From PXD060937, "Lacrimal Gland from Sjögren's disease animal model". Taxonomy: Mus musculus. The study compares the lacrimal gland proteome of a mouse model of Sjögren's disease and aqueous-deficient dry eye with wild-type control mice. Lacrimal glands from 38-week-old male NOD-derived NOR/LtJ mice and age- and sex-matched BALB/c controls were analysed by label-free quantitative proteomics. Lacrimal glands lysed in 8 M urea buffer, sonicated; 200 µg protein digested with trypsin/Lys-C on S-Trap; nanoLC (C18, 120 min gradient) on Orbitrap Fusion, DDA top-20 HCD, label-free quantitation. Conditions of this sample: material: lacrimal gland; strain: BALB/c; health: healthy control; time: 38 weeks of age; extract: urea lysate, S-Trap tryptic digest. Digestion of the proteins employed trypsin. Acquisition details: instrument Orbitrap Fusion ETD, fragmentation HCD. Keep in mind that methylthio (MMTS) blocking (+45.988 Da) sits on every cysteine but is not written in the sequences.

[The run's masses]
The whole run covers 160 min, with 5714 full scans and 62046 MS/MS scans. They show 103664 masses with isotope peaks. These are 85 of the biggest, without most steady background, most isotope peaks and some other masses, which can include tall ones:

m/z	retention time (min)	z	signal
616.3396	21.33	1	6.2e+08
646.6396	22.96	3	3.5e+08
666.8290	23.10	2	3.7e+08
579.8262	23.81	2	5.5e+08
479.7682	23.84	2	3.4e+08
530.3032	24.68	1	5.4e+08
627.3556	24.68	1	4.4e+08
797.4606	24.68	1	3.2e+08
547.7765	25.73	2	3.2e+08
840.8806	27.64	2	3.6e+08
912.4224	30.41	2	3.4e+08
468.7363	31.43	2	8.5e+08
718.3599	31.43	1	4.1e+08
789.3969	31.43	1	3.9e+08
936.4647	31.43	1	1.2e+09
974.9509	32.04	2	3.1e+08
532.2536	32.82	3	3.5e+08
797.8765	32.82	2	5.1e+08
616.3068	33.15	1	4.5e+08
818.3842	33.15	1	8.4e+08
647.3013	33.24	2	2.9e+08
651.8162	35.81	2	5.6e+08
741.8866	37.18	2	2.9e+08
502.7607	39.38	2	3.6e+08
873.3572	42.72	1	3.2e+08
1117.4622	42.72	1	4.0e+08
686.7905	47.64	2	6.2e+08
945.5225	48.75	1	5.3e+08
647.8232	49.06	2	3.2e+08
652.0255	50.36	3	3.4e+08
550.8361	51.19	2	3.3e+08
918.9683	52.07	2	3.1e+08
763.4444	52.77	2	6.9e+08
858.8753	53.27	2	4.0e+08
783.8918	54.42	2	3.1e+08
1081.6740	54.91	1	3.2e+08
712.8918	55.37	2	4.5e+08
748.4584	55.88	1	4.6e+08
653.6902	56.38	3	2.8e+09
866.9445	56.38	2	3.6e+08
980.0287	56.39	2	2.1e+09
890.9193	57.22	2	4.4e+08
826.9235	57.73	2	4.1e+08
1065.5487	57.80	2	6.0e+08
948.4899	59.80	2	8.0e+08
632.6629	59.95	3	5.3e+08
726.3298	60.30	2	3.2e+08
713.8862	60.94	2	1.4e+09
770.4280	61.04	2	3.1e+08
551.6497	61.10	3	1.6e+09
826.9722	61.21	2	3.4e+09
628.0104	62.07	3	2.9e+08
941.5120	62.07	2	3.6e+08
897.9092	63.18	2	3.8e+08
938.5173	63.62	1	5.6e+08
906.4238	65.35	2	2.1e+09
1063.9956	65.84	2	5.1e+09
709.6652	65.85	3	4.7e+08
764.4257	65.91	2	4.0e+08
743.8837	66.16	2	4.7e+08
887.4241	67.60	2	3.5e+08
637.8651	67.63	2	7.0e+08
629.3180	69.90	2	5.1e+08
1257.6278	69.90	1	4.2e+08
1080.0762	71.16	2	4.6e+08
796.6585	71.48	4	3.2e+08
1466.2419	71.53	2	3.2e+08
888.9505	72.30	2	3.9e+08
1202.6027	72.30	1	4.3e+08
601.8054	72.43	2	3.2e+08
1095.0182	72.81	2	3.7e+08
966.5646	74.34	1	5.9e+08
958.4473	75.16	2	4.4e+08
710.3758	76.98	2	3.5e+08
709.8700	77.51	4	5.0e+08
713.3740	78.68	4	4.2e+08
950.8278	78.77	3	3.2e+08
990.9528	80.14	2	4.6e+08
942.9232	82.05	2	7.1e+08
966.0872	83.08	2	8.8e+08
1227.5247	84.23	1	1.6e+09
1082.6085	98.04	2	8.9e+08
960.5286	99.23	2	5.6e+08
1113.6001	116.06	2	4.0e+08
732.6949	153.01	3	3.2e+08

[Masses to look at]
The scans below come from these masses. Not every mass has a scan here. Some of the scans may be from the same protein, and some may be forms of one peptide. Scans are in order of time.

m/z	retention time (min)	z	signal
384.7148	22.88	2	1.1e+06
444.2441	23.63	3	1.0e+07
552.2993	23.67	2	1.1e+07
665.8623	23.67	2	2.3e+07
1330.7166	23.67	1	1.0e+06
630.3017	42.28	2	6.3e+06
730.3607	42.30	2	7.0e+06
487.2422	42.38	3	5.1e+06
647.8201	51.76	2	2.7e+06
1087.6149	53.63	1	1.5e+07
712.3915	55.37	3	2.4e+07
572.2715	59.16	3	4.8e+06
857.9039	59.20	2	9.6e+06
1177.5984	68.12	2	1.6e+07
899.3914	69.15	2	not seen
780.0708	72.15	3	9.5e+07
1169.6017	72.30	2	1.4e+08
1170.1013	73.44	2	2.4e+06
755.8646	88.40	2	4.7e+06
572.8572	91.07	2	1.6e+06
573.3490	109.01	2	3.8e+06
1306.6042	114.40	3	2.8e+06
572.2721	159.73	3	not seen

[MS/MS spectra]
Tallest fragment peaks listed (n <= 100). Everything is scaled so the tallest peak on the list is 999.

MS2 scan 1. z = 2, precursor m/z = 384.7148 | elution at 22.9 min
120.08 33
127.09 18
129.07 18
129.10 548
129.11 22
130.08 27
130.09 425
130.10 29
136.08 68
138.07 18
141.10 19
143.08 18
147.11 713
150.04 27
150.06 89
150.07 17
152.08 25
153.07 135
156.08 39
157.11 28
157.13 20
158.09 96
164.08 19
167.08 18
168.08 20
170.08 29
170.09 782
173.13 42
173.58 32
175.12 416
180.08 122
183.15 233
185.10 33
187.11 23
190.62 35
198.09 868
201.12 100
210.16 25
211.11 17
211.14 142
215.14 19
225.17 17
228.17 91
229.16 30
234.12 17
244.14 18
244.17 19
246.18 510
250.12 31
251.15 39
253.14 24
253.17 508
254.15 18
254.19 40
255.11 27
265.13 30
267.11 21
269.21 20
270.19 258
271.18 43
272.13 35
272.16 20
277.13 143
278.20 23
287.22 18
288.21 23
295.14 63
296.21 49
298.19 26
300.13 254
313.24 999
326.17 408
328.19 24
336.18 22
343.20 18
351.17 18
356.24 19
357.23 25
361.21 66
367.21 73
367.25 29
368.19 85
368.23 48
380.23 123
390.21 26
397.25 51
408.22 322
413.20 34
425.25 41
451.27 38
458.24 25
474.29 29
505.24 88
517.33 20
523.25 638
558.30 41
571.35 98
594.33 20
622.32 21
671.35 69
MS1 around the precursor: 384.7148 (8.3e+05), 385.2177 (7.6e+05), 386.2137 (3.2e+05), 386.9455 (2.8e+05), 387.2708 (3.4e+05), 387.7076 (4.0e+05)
Proposed peptide: QS(-18.01)PIDVK 0.90
Fragment matches: 198.09: b2, 170.09: a2, 147.11: y1, 523.25: b5, 129.10: y1-H2O, 246.18: y2, 130.09: y1-NH3, 326.17: int PID, 408.22: b4, 183.15: int PI-CO, 277.13: b3-H2O, 211.14: int PI, 380.23: a4, 180.08: b2-H2O, 571.35: y5, 228.17: y2-H2O, 505.24: b5-H2O, 361.21: y3, 295.14: b3, 229.16: y2-NH3, 474.29: y4, 390.21: b4-H2O, 622.32: b6, 594.33: a6, 343.20: y3-H2O, 167.08: int S(-18.01)P

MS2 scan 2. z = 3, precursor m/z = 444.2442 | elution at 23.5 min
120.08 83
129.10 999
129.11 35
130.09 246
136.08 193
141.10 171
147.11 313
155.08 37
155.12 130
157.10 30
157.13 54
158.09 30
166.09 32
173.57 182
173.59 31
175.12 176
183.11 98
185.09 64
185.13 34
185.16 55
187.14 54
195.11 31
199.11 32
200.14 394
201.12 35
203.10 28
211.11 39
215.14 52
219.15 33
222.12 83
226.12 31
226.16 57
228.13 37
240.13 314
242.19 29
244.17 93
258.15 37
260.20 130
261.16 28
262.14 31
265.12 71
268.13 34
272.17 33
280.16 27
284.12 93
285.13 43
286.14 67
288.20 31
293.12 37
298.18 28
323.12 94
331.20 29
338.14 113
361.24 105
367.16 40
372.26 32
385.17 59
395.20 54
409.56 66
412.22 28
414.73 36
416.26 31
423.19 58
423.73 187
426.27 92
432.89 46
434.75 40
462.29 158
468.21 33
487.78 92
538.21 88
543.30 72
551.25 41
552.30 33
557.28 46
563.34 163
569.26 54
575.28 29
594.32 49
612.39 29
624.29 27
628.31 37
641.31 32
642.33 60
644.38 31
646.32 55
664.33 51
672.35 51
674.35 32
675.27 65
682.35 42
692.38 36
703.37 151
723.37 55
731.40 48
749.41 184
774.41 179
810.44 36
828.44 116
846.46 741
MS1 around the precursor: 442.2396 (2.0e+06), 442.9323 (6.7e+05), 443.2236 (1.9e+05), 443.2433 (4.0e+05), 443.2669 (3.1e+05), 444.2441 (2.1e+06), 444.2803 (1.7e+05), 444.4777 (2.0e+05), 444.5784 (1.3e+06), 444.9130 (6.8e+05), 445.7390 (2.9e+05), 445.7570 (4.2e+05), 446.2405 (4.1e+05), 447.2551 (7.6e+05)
Proposed peptide: NIEKPGETTTLK 0.99
Fragment matches: 129.10: y1-H2O, 846.46: y8, 200.14: a2, 147.11: y1, 130.09: y1-NH3, 423.73: y8++, 749.41: y7, 563.34: y5, 462.29: y4, 260.20: y2, 828.44: y8-H2O, 361.24: y3, 284.12: int PGE, 487.78: y9++, 543.30: y10-H2O++, 385.17: int PGET, 731.40: y7-H2O, 211.11: b2-NH3, 228.13: b2, 414.73: y8-H2O++, 552.30: y10++, 242.19: y2-H2O, 412.22: int EKPG

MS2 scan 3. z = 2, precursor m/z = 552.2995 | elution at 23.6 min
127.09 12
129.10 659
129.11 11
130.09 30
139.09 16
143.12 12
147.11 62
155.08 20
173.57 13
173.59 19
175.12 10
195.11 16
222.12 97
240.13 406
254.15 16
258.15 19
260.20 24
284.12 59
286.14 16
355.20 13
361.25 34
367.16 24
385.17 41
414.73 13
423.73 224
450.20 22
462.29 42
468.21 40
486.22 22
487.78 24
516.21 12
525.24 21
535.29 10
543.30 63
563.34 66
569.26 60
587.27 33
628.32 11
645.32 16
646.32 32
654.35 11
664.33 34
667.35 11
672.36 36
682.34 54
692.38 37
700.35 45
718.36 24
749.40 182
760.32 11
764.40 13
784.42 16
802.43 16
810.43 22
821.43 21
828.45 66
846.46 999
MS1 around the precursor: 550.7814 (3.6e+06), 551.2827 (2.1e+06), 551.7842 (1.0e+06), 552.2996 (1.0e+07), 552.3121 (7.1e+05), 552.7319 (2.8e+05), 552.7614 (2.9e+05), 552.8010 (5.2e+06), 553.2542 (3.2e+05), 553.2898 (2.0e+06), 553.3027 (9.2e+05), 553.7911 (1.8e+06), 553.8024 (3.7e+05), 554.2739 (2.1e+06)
Compared with scan 2, the neutral mass is about 227.13 Da lighter. Shared peaks include that scan's y2, y3, y4, y5, y7, y8, y8++ and y9++.
Proposed peptide: EKPGETTTLK 0.99
Fragment matches: 846.46: y8, 129.10: y1-H2O, 240.13: b2-H2O, 423.73: y8++, 749.40: y7, 563.34: y5, 828.45: y8-H2O, 543.30: precursor-H2O++, 147.11: y1, 284.12: int PGE, 462.29: y4, 385.17: int PGET, 692.38: y6, 361.25: y3, 587.27: int PGETTT, 130.09: y1-NH3, 487.78: y9++, 260.20: y2, 486.22: int PGETT, 155.08: int PG, 258.15: b2, 355.20: b3, 414.73: y8-H2O++, 127.09: int PG-CO

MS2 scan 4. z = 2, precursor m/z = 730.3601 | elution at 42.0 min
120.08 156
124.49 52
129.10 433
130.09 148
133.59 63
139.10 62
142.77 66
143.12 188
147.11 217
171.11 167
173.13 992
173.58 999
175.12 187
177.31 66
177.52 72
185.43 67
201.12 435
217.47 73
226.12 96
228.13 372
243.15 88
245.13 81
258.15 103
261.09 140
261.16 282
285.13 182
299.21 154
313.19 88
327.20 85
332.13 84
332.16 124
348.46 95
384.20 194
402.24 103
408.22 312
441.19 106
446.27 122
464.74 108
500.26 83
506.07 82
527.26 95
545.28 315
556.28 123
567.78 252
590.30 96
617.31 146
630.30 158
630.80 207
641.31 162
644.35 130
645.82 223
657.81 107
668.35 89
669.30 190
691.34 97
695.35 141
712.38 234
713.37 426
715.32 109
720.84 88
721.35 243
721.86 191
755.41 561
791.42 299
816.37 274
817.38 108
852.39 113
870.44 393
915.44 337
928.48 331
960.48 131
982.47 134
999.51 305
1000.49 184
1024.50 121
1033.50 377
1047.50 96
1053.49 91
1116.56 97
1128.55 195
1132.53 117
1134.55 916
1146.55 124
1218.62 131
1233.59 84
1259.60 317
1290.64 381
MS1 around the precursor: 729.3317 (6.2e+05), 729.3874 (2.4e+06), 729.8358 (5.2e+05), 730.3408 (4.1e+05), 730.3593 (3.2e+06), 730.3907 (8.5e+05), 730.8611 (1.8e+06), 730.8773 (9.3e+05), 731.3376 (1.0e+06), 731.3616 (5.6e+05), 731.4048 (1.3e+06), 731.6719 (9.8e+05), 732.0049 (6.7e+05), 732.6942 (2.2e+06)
Proposed peptide: SIMEAHFVHFNK 0.99
Fragment matches: 173.13: a2, 201.12: b2, 129.10: y1-H2O, 915.44: b8, 928.48: y7, 1259.60: y10, 545.28: y4, 408.22: y3, 999.51: y8, 791.42: y6, 261.16: y2, 816.37: b7, 721.35: precursor-H2O++, 147.11: y1, 630.80: y10++ isotope, 1128.55: y9, 384.20: int HFV, 669.30: b6, 630.30: y10++, 120.08: immonium F, 130.09: y1-NH3, 644.35: y5, 332.16: b3, 464.74: y7++, 243.15: y2-H2O, 332.13: int MEA, 500.26: y8++

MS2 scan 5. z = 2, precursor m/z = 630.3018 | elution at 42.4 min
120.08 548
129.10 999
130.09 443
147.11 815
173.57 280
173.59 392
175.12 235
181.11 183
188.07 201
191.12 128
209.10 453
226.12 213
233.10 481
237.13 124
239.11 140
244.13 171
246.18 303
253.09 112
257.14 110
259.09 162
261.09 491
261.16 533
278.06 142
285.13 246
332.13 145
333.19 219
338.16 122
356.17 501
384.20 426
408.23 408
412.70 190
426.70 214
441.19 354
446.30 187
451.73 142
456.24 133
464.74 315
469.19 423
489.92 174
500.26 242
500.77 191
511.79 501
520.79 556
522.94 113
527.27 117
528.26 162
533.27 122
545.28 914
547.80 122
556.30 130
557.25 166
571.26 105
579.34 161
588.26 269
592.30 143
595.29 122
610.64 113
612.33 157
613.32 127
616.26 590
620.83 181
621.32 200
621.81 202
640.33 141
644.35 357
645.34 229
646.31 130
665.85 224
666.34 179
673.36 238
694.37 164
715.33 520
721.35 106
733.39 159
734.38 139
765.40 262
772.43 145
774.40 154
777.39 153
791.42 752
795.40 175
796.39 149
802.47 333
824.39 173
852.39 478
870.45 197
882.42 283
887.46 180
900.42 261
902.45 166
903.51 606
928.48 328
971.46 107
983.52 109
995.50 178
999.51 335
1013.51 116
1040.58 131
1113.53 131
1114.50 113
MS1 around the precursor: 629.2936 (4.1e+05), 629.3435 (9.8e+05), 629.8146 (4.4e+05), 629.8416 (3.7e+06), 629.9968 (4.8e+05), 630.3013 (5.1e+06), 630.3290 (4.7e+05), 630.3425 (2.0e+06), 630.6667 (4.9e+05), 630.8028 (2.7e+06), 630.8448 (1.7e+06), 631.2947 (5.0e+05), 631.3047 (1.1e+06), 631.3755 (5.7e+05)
Relative to scan 4, the neutral mass is about 200.12 Da lighter. The two peak together, so the shorter may have broken off the longer in the ion source. Recurring here: that scan's y3, y4, y5, y6, y7, y7++, y8 and y8++. Moved by the same mass: that scan's b6 to 469.19 (b4 here), b7 to 616.26 (b5 here), b8 to 715.33 (b6 here).
Proposed peptide: MEAHFVHFNK 0.99
Fragment matches: 129.10: y1-H2O, 545.28: y4, 147.11: y1, 791.42: y6, 616.26: b5, 120.08: immonium F, 261.16: y2, 715.33: b6, 356.17: int AHF, 261.09: b2, 233.10: a2, 852.39: b7, 130.09: y1-NH3, 384.20: int HFV, 469.19: b4, 408.23: y3, 644.35: y5, 441.19: a4, 999.51: y8, 928.48: y7, 464.74: y7++, 588.26: a5, 500.26: y8++, 426.70: b7++, 824.39: a7, 244.13: y2-NH3, 557.25: b9++, 528.26: y4-NH3, 774.40: y6-NH3, 332.13: b3, 456.24: y7-NH3++

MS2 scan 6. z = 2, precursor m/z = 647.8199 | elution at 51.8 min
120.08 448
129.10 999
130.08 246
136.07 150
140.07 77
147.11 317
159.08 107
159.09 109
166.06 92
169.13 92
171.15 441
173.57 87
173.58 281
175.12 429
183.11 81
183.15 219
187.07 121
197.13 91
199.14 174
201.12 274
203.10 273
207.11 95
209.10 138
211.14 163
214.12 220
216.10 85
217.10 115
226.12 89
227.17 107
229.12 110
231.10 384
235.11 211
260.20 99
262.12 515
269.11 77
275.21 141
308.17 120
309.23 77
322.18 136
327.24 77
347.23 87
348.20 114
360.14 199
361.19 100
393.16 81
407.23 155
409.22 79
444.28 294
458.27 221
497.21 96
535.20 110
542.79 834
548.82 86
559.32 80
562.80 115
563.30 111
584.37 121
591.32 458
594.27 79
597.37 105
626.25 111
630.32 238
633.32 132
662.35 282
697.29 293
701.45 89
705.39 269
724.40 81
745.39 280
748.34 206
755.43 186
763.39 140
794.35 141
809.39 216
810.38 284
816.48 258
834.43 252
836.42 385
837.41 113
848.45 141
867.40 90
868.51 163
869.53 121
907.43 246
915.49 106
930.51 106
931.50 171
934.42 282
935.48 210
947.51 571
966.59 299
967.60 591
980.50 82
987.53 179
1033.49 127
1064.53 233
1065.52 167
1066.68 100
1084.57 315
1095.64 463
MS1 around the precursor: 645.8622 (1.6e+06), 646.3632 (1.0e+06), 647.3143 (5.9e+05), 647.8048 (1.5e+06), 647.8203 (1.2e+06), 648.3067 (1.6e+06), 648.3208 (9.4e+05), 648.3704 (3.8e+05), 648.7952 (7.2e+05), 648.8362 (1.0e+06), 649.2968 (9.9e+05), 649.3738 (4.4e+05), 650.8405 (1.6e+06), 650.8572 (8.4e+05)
Proposed peptide: TEEVMFNPSLK 0.99
Fragment matches: 129.10: y1-H2O, 120.08: immonium F, 836.42: y7, 231.10: b2, 147.11: y1, 444.28: y4, 203.10: a2, 705.39: y6, 130.08: y1-NH3, 1064.53: y9, 360.14: b3, 260.20: y2, 347.23: y3

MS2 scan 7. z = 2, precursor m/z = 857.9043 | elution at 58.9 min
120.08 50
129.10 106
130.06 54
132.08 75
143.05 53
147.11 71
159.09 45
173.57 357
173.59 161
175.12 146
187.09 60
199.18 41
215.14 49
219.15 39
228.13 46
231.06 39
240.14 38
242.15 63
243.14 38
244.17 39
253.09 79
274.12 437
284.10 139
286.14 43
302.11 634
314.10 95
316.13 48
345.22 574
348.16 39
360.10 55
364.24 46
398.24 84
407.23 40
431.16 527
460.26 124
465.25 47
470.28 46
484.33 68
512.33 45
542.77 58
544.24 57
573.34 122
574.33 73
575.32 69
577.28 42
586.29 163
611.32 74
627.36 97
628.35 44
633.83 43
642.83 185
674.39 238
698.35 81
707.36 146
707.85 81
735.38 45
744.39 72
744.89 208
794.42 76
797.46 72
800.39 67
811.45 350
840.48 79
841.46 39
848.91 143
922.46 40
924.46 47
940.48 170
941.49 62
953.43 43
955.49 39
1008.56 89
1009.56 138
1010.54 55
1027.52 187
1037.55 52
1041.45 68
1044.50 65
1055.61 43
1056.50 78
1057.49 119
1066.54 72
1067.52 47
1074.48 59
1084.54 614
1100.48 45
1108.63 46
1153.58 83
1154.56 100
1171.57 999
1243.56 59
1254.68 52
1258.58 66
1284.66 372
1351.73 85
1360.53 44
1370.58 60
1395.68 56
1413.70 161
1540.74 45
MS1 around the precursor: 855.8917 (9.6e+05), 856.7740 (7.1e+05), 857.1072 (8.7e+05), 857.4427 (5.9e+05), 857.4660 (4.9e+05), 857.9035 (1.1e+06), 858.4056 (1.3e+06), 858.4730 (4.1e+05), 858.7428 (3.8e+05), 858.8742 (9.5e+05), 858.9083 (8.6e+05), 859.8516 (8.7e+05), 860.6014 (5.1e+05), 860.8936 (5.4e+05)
Proposed peptide: DWELSGSEHTIDGIR 0.99
Fragment matches: 1171.57: y11, 302.11: b2, 1084.54: y10, 345.22: y3, 431.16: b3, 274.12: a2, 1284.66: y12, 811.45: y7, 674.39: y6, 1027.52: y9, 642.83: y12++, 940.48: y8, 586.29: y11++, 1413.70: y13, 175.12: y1, 707.36: y13++, 848.91: precursor-H2O++, 284.10: b2-H2O, 460.26: y4, 573.34: y5, 1154.56: y11-NH3, 1153.58: y11-H2O, 698.35: y13-H2O++, 794.42: y7-NH3, 1066.54: y10-H2O, 800.39: y14++, 1370.58: b12, 542.77: y10++, 544.24: b4, 1395.68: y13-H2O, 215.14: int TI, 316.13: int WE, 1067.52: y10-NH3, 159.09: immonium W, 286.14: int IDG, 633.83: y12-H2O++, 577.28: y11-H2O++, 243.14: int EL
Apparently also in the isolation window: LLHDQVGVIQFGPYK, charge 2, m/z 857.47; its peaks: 147.11: y1, 364.24: b3, 407.23: y3, 611.32: y5, 1008.56: y9

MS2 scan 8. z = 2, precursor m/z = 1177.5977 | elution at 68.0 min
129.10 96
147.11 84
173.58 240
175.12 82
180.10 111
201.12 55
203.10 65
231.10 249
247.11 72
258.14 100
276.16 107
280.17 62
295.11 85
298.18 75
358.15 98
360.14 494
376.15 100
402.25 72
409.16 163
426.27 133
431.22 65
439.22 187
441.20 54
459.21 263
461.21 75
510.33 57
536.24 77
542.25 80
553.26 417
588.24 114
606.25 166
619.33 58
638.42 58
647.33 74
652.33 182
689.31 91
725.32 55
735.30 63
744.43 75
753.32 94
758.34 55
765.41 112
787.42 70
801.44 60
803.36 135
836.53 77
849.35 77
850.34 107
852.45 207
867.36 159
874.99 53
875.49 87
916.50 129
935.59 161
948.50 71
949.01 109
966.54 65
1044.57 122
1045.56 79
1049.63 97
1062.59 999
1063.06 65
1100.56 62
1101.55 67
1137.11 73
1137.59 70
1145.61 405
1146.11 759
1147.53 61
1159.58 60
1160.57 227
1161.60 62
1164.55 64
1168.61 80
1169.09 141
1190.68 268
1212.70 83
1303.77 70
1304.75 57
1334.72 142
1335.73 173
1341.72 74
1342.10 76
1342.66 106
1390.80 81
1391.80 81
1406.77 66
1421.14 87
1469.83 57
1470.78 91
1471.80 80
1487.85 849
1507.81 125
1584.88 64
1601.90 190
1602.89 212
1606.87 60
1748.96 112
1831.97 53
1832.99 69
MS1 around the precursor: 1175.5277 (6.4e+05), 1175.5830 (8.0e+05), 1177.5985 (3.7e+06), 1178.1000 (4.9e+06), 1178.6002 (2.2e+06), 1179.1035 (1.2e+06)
Relative to scan 6, this peptide measures about 1059.56 Da heavier. Shared peaks include scan 6's b2, b3 and y1.
Proposed peptide: TEEVM(+15.99)FNPSLKPLSLVNYEK 0.99
Fragment matches: 1062.59: y9, 1487.85: y13, 1146.11: precursor-CH4SO++ isotope, 360.14: b3, 553.26: y4, 1145.61: precursor-CH4SO++, 1190.68: y10, 459.21: b4, 231.10: b2, 1602.89: y14 isotope, 852.45: y7, 1601.90: y14, 439.22: y3, 652.33: y5, 606.25: b5, 409.16: int M(+15.99)FN, 867.36: b7, 1169.09: precursor-NH3++, 803.36: b7-CH4SO, 426.27: int PSLK, 916.50: y16-CH4SO++, 1044.57: y9-H2O, 588.24: b5-H2O, 1748.96: y15, 765.41: y6, 949.01: y16++ isotope, 276.16: y2, 258.14: y2-H2O, 376.15: int EVM(+15.99), 358.15: int EVM(+15.99)-H2O, 129.10: y1-H2O, 753.32: b6, 689.31: b6-CH4SO, 875.49: y15++ isotope, 295.11: int M(+15.99)F, 147.11: y1, 1391.80: y12 isotope, 1390.80: y12, 542.25: b5-CH4SO, 1045.56: y9-NH3, 536.24: y4-NH3, 744.43: y13++, 298.18: int PSL, 247.11: int VM(+15.99), 948.50: y16++, 1303.77: y11, 203.10: a2, 431.22: a4, 735.30: b6-H2O, 280.17: int PSL-H2O, 801.44: y14++, 510.33: int PLSLV, 1469.83: y13-H2O, 725.32: a6, 201.12: int SL, 441.20: b4-H2O, 874.99: y15++

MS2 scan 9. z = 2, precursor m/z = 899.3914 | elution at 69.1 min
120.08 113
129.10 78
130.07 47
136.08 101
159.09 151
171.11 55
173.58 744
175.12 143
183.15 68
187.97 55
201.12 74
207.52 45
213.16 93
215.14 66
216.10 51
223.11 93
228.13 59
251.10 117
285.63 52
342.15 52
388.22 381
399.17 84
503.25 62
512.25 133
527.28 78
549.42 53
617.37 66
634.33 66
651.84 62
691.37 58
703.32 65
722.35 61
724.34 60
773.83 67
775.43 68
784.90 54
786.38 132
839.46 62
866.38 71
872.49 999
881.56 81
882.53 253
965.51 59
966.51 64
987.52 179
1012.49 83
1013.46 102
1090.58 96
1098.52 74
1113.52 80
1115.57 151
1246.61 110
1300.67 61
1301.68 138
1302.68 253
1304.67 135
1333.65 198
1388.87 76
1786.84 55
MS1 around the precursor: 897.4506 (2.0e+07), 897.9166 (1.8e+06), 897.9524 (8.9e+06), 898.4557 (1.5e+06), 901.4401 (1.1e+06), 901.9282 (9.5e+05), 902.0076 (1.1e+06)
Proposed peptide: WCQSMQDPSASLLER selected as M+1 0.99
Fragment matches: 872.49: y8, 388.22: y7++, 1333.65: y12, 987.52: y9, 159.09: immonium W, 1115.57: y10, 175.12: y1, 1246.61: y11, 775.43: y7, 617.37: y5, 722.35: y13-H2O++

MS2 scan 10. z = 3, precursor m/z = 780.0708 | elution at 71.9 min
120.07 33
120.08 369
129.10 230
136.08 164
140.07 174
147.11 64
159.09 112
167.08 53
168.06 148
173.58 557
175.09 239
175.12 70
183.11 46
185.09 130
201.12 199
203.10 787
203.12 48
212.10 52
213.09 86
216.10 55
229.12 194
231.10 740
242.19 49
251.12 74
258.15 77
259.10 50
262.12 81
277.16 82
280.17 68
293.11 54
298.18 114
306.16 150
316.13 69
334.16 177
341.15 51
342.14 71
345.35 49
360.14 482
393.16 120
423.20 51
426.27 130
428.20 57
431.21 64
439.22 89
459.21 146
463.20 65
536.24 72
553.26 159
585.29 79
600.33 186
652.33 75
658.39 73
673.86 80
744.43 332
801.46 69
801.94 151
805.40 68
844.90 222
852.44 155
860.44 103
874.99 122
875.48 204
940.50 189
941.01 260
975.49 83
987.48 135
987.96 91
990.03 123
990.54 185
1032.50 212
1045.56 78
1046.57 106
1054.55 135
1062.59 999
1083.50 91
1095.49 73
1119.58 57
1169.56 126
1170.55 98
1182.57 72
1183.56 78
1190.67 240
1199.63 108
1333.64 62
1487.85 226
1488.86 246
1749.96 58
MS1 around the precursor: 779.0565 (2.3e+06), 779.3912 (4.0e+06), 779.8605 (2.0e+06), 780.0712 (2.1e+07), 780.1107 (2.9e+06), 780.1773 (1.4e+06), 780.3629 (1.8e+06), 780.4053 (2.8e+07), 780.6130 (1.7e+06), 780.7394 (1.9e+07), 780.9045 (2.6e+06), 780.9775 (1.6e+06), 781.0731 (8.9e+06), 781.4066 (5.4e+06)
Compared with scan 8, this peptide measures about 15.99 Da lighter. The peaks in common include scan 8's y5, y7, y9, y10, y13, y13++, y14++ and y15++. Shifted by that mass, divided by the ion's charge: scan 8's y16++ to 940.50.
Proposed peptide: TEEVMFNPSLKPLSLVNYEK 0.99
Fragment matches: 1062.59: y9, 203.10: a2, 231.10: b2, 360.14: b3, 120.08: immonium F, 744.43: y13++, 941.01: y16++ isotope, 1488.86: y13 isotope, 1190.67: y10, 129.10: y1-H2O, 1487.85: y13, 201.12: int SL, 229.12: int EV, 940.50: y16++, 990.54: y17++ isotope, 136.08: immonium Y, 553.26: y4, 852.44: y7, 459.21: b4, 1054.55: y18++, 185.09: int PS, 426.27: int PSLK, 990.03: y17++, 874.99: y15++, 393.16: int MFN, 298.18: int PSL, 439.22: y3, 213.09: b2-H2O, 262.12: int FN, 1045.56: y9-NH3, 258.15: y2-H2O, 652.33: y5, 536.24: y4-NH3, 342.14: b3-H2O, 801.46: y14++, 280.17: int PSL-H2O, 431.21: a4, 147.11: y1, 293.11: int YE, 167.08: int PS-H2O, 212.10: int NP, 242.19: int LK, 183.11: int SL-H2O

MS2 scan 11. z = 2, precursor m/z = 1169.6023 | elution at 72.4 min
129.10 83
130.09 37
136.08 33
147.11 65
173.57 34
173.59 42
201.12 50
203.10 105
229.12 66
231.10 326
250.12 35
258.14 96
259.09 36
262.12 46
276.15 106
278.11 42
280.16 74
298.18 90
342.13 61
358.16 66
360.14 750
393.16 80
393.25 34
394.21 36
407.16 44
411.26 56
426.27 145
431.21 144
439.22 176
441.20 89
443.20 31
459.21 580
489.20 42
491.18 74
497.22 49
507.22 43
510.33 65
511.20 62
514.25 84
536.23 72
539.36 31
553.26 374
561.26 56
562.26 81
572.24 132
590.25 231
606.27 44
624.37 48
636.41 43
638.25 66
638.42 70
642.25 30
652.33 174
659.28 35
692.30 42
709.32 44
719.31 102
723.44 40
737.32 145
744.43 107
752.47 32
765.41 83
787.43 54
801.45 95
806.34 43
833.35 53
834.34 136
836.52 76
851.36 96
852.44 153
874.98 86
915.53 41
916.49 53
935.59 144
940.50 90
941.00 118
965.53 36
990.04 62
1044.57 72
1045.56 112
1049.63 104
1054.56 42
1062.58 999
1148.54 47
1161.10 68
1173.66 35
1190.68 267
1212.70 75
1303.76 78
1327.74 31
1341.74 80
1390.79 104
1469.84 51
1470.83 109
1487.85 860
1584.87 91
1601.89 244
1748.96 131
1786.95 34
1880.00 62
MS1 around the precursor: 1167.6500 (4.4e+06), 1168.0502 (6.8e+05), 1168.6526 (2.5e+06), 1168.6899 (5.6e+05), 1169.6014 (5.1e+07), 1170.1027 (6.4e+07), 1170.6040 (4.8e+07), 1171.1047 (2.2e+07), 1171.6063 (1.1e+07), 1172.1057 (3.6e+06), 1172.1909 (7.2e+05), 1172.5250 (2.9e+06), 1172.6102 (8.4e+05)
Same neutral mass as scan 10, at another charge. Recurring here: scan 10's y10, y13, y13++, y14++, y15++, y16++, y17++ and y18++.
Proposed peptide: TEEVMFNPSLKPLSLVNYEK 0.99
Fragment matches: 1062.58: y9, 1487.85: y13, 360.14: b3, 459.21: b4, 553.26: y4, 231.10: b2, 1190.68: y10, 1601.89: y14, 590.25: b5, 439.22: y3, 652.33: y5, 852.44: y7, 737.32: b6, 426.27: int PSLK, 431.21: a4, 834.34: b7-NH3, 572.24: b5-H2O, 1748.96: y15, 941.00: y16++ isotope, 1045.56: y9-NH3, 1470.83: y13-NH3, 744.43: y13++, 276.15: y2, 203.10: a2, 1390.79: y12, 719.31: b6-H2O, 851.36: b7, 258.14: y2-H2O, 801.45: y14++, 1584.87: y14-NH3, 298.18: int PSL, 940.50: y16++, 441.20: b4-H2O, 874.98: y15++, 129.10: y1-H2O, 765.41: y6, 562.26: a5, 393.16: int MFN, 1303.76: y11, 280.16: int PSL-H2O, 1044.57: y9-H2O, 536.23: y4-NH3, 1161.10: precursor-NH3++, 358.16: int EEV, 229.12: int EV, 510.33: int PLSLV, 147.11: y1, 1880.00: y16, 990.04: y17++, 342.13: b3-H2O, 411.26: int PLSL, 833.35: b7-H2O, 1469.84: y13-H2O, 201.12: int SL, 624.37: int PLSLVN, 262.12: int FN, 407.16: int NYE, 709.32: a6, 636.41: int PSLKPL, 278.11: int NY, 1054.56: y18++, 489.20: int EEVM, 130.09: y1-NH3, 965.53: y8, 259.09: int EE, 1173.66: y10-NH3, 250.12: int NY-CO, 136.08: immonium Y

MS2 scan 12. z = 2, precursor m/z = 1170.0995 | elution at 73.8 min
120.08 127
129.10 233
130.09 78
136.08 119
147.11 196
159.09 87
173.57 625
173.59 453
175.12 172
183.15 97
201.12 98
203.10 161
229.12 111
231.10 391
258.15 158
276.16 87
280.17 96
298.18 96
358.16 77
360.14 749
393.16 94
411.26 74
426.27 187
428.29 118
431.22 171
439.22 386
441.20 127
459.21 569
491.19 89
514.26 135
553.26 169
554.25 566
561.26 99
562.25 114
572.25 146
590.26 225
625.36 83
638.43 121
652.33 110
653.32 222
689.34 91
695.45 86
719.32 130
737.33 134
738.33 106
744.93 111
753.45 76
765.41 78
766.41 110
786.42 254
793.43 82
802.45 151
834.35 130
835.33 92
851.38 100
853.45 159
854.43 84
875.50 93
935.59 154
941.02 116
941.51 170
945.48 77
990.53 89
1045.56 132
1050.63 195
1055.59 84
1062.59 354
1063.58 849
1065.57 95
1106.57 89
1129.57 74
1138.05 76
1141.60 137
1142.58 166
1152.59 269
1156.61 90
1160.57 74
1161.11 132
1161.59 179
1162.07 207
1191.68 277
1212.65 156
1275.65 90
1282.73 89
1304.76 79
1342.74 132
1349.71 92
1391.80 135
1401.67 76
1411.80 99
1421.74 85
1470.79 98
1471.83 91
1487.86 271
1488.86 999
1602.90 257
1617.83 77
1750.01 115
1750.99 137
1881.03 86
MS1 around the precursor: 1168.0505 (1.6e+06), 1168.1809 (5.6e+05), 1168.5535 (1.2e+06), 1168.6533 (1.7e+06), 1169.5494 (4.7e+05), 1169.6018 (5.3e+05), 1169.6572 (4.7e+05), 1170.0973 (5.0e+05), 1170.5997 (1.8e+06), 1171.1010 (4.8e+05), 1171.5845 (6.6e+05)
Relative to scan 10, the neutral mass is about 0.99 Da heavier. The peaks in common include scan 10's b2, b3, b4, y1 and y3. Shifted by that mass: that scan's y4 to 554.25, y5 to 653.32, y7 to 853.45, y9 to 1063.58, y10 to 1191.68.
Proposed peptide: TEEVMFNPSLKPLSLVN(+0.98)YEK 0.90
Fragment matches: 1488.86: y13, 1063.58: y9, 360.14: b3, 459.21: b4, 554.25: y4, 231.10: b2, 439.22: y3, 1191.68: y10, 1602.90: y14, 129.10: y1-H2O, 590.26: b5, 653.32: y5, 147.11: y1, 426.27: int PSLK, 1161.59: precursor-NH3++, 431.22: a4, 203.10: a2, 853.45: y7, 258.15: y2-H2O, 572.25: b5-H2O, 1391.80: y12, 737.33: b6, 1161.11: precursor-H2O++, 1045.56: y9-H2O, 834.35: b7-NH3, 719.32: b6-H2O, 120.08: immonium F, 441.20: b4-H2O, 136.08: immonium Y, 941.02: y16++, 744.93: y13++, 229.12: int EV, 766.41: y6, 851.38: b7, 393.16: int MFN, 875.50: y15++, 1471.83: y13-NH3, 990.53: y17++, 276.16: y2, 1881.03: y16, 625.36: int PLSLVN(+0.98), 793.43: y14-NH3++, 1304.76: y11, 130.09: y1-NH3

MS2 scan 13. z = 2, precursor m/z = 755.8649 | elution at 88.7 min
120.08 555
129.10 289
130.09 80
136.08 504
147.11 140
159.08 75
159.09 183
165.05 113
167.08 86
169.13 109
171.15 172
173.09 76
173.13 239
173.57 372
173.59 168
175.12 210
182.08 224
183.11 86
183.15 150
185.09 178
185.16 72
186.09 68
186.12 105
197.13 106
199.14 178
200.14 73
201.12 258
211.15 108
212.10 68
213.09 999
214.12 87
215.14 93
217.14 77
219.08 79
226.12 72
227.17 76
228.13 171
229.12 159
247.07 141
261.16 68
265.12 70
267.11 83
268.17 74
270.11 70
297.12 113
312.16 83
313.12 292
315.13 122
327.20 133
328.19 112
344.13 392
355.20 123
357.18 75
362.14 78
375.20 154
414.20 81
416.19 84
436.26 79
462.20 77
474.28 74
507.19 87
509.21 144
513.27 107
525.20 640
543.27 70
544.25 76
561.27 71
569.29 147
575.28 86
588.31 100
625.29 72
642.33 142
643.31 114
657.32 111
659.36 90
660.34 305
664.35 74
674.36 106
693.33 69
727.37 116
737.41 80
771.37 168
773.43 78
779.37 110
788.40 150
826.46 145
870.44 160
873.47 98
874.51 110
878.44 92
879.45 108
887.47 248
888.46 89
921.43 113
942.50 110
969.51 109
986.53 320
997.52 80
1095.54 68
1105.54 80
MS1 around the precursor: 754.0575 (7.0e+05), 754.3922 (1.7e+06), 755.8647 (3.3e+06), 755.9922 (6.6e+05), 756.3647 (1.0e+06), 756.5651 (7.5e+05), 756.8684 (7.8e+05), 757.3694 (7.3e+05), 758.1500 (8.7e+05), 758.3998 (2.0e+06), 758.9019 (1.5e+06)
Proposed peptide: VVEANFLNVPDMY 0.99
Fragment matches: 525.20: y4, 120.08: immonium F, 136.08: immonium Y, 344.13: int PDM, 986.53: b9, 660.34: b6, 313.12: y2, 887.47: b8, 182.08: y1, 199.14: b2, 171.15: a2, 870.44: b8-NH3, 375.20: int NFL, 642.33: b6-H2O, 327.20: int LNV, 315.13: int EAN, 643.31: b6-NH3, 297.12: int EAN-H2O, 328.19: b3, 969.51: b9-NH3, 513.27: b5, 507.19: y4-H2O, 312.16: int VPD, 773.43: b7, 462.20: int EANF, 474.28: int FLNV

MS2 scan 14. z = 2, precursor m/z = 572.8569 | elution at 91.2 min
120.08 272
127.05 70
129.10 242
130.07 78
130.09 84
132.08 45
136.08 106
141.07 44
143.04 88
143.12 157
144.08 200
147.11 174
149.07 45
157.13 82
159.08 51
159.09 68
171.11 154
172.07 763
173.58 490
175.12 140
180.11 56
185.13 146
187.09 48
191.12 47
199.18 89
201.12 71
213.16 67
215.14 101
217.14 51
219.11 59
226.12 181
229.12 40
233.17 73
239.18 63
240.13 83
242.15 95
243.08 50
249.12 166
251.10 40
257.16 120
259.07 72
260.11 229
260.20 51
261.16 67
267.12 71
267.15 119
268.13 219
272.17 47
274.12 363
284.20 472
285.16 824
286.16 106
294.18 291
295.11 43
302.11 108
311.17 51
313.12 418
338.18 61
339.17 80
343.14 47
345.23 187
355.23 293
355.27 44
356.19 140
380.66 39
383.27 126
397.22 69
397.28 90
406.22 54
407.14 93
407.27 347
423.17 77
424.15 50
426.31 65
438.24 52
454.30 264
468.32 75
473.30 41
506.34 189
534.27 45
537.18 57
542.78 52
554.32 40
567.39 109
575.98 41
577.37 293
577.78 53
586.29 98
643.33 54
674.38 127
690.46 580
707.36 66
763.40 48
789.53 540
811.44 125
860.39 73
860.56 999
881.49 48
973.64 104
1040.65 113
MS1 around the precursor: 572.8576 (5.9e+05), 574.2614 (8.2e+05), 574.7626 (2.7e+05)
Proposed peptide: NGLAVLAVLFK 0.99
Fragment matches: 860.56: y8, 285.16: b3, 172.07: b2, 690.46: y6, 789.53: y7, 284.20: int LAV, 407.27: y3, 355.23: int AVLA, 577.37: y5, 294.18: y2, 120.08: immonium F, 129.10: y1-H2O, 268.13: b3-NH3, 144.08: a2, 506.34: y4, 147.11: y1, 143.12: int GL-CO, 171.11: int GL, 185.13: int LA, 356.19: b4, 383.27: int VLAV, 257.16: a3, 267.15: b3-H2O, 973.64: y9, 242.15: int GLA, 397.28: int LAVL, 130.09: y1-NH3, 157.13: int LA-CO, 339.17: b4-NH3, 233.17: int LF-CO, 213.16: int VL, 261.16: int LF, 338.18: b4-H2O, 438.24: b5-NH3

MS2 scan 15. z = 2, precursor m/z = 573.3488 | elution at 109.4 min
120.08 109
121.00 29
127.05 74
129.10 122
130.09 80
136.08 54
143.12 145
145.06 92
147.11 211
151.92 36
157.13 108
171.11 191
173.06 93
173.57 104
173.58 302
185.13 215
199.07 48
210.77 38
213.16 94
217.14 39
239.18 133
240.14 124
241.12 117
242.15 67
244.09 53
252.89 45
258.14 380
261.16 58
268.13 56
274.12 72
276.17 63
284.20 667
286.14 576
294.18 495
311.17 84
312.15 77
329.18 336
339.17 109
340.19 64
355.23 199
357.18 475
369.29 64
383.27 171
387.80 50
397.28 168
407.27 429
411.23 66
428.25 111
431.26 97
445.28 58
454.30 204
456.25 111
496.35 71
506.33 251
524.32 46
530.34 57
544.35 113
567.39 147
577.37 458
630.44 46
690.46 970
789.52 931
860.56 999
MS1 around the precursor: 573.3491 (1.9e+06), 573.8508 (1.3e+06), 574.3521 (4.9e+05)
Relative to scan 14, the neutral mass is about 0.98 Da heavier. The peaks in common include that scan's y1, y2, y3, y4, y5, y6, y7 and y8. Moved by the same mass: that scan's b2 to 173.06, b3 to 286.14, b4 to 357.18.
Proposed peptide: N(+0.98)GLAVLAVLFK 0.98
Fragment matches: 860.56: y8, 690.46: y6, 789.52: y7, 284.20: int LAV, 286.14: b3, 294.18: y2, 357.18: b4, 577.37: y5, 407.27: y3, 258.14: a3, 329.18: a4, 506.33: y4, 185.13: int LA, 147.11: y1, 355.23: int AVLA, 171.11: int GL, 383.27: int VLAV, 397.28: int LAVL, 143.12: int GL-CO, 129.10: y1-H2O, 456.25: b5, 428.25: a5, 339.17: b4-H2O, 120.08: immonium F, 157.13: int LA-CO, 431.26: int AVLF, 213.16: int VL, 173.06: b2, 145.06: a2, 130.09: y1-NH3, 242.15: int GLA, 276.17: y2-H2O, 261.16: int LF, 268.13: b3-H2O

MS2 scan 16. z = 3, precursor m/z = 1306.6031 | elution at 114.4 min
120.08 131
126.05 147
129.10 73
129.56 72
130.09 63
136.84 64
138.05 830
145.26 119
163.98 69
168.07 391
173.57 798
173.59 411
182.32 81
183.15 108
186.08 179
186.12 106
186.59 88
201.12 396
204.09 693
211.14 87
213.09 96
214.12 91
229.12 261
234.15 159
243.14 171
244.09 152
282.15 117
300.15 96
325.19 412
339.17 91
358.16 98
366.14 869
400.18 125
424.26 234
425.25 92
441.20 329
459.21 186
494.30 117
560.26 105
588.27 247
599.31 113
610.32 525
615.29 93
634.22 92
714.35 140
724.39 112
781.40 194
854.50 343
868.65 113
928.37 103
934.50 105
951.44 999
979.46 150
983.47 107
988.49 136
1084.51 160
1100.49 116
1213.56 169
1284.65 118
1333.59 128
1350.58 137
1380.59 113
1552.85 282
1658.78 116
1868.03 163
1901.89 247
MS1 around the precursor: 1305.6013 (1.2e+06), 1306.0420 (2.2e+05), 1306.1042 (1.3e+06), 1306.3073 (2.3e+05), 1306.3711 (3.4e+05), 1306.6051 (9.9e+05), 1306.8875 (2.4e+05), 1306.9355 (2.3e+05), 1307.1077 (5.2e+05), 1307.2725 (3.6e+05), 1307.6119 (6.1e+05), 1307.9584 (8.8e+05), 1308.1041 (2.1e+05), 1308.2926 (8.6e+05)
Proposed peptide: ENLEFTMTNNGHTVSIDLPPSMYLETSDGTEFISK 0.90
Fragment matches: 951.44: y17++, 1901.89: y17, 781.40: y7, 1213.56: y11, 1084.51: y10, 234.15: y2, 244.09: b2, 120.08: immonium F, 494.30: y4, 724.39: y6, 983.47: y9, 615.29: b5-H2O, 339.17: b3-H2O, 130.09: y1-NH3

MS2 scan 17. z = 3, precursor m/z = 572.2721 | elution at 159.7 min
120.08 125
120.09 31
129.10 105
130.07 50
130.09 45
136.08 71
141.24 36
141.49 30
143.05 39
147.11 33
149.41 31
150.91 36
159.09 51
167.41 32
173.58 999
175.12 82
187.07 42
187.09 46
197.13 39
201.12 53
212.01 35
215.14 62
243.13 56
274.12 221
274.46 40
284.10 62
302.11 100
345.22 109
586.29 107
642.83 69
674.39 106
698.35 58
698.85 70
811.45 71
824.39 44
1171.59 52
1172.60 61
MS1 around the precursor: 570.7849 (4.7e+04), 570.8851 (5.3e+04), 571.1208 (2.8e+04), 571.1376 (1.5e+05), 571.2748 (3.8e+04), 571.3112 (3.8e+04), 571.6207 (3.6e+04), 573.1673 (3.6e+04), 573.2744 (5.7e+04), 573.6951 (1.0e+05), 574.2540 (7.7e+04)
The same neutral mass as scan 7, in a different charge state, but 101 min later. The peaks in common include scan 7's b2, y1, y3, y6, y7, y11, y11++ and y12++.
Proposed peptide: DWELSGSEHTIDGIR 0.99
Fragment matches: 274.12: a2, 345.22: y3, 586.29: y11++, 674.39: y6, 302.11: b2, 175.12: y1, 811.45: y7, 698.85: y13-NH3++, 642.83: y12++, 284.10: b2-H2O, 1172.60: y11 isotope, 698.35: y13-H2O++, 1171.59: y11, 159.09: immonium W

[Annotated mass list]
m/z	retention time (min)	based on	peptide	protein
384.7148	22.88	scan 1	QS(-18.01)PIDVK	Ca6
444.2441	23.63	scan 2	NIEKPGETTTLK	Ca6
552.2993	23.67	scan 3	EKPGETTTLK	Ca6
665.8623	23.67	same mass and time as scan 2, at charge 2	NIEKPGETTTLK	Ca6
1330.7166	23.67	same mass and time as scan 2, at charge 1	NIEKPGETTTLK	Ca6
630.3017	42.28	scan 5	MEAHFVHFNK	Ca6
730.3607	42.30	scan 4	SIMEAHFVHFNK	Ca6
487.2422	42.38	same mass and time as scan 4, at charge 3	SIMEAHFVHFNK	Ca6
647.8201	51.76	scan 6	TEEVMFNPSLK	Ca6
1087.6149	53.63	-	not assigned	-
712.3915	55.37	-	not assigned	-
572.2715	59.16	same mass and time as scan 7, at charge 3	DWELSGSEHTIDGIR	Ca6
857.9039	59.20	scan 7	DWELSGSEHTIDGIR	Ca6
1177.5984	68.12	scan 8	TEEVM(+15.99)FNPSLKPLSLVNYEK	Ca6
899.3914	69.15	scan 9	WCQSMQDPSASLLER selected as M+1	Crot
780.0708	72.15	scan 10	TEEVMFNPSLKPLSLVNYEK	Ca6
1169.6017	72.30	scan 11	TEEVMFNPSLKPLSLVNYEK	Ca6
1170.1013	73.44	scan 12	TEEVMFNPSLKPLSLVN(+0.98)YEK	Ca6
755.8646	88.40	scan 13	VVEANFLNVPDMY	a variant or close relative of Ca6
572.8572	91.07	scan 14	NGLAVLAVLFK	Ca6
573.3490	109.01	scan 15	N(+0.98)GLAVLAVLFK	Ca6
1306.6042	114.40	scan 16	ENLEFTMTNNGHTVSIDLPPSMYLETSDGTEFISK	Ca6
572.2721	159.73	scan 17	DWELSGSEHTIDGIR	Ca6

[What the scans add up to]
- Scans 1, 2, 3, 4, 5, 6, 7, 8, 10, 11, 12, 13, 14, 15, 16 and 17: 11 peptides of Carbonic anhydrase 6 (Ca6, P18761) or of its close relatives.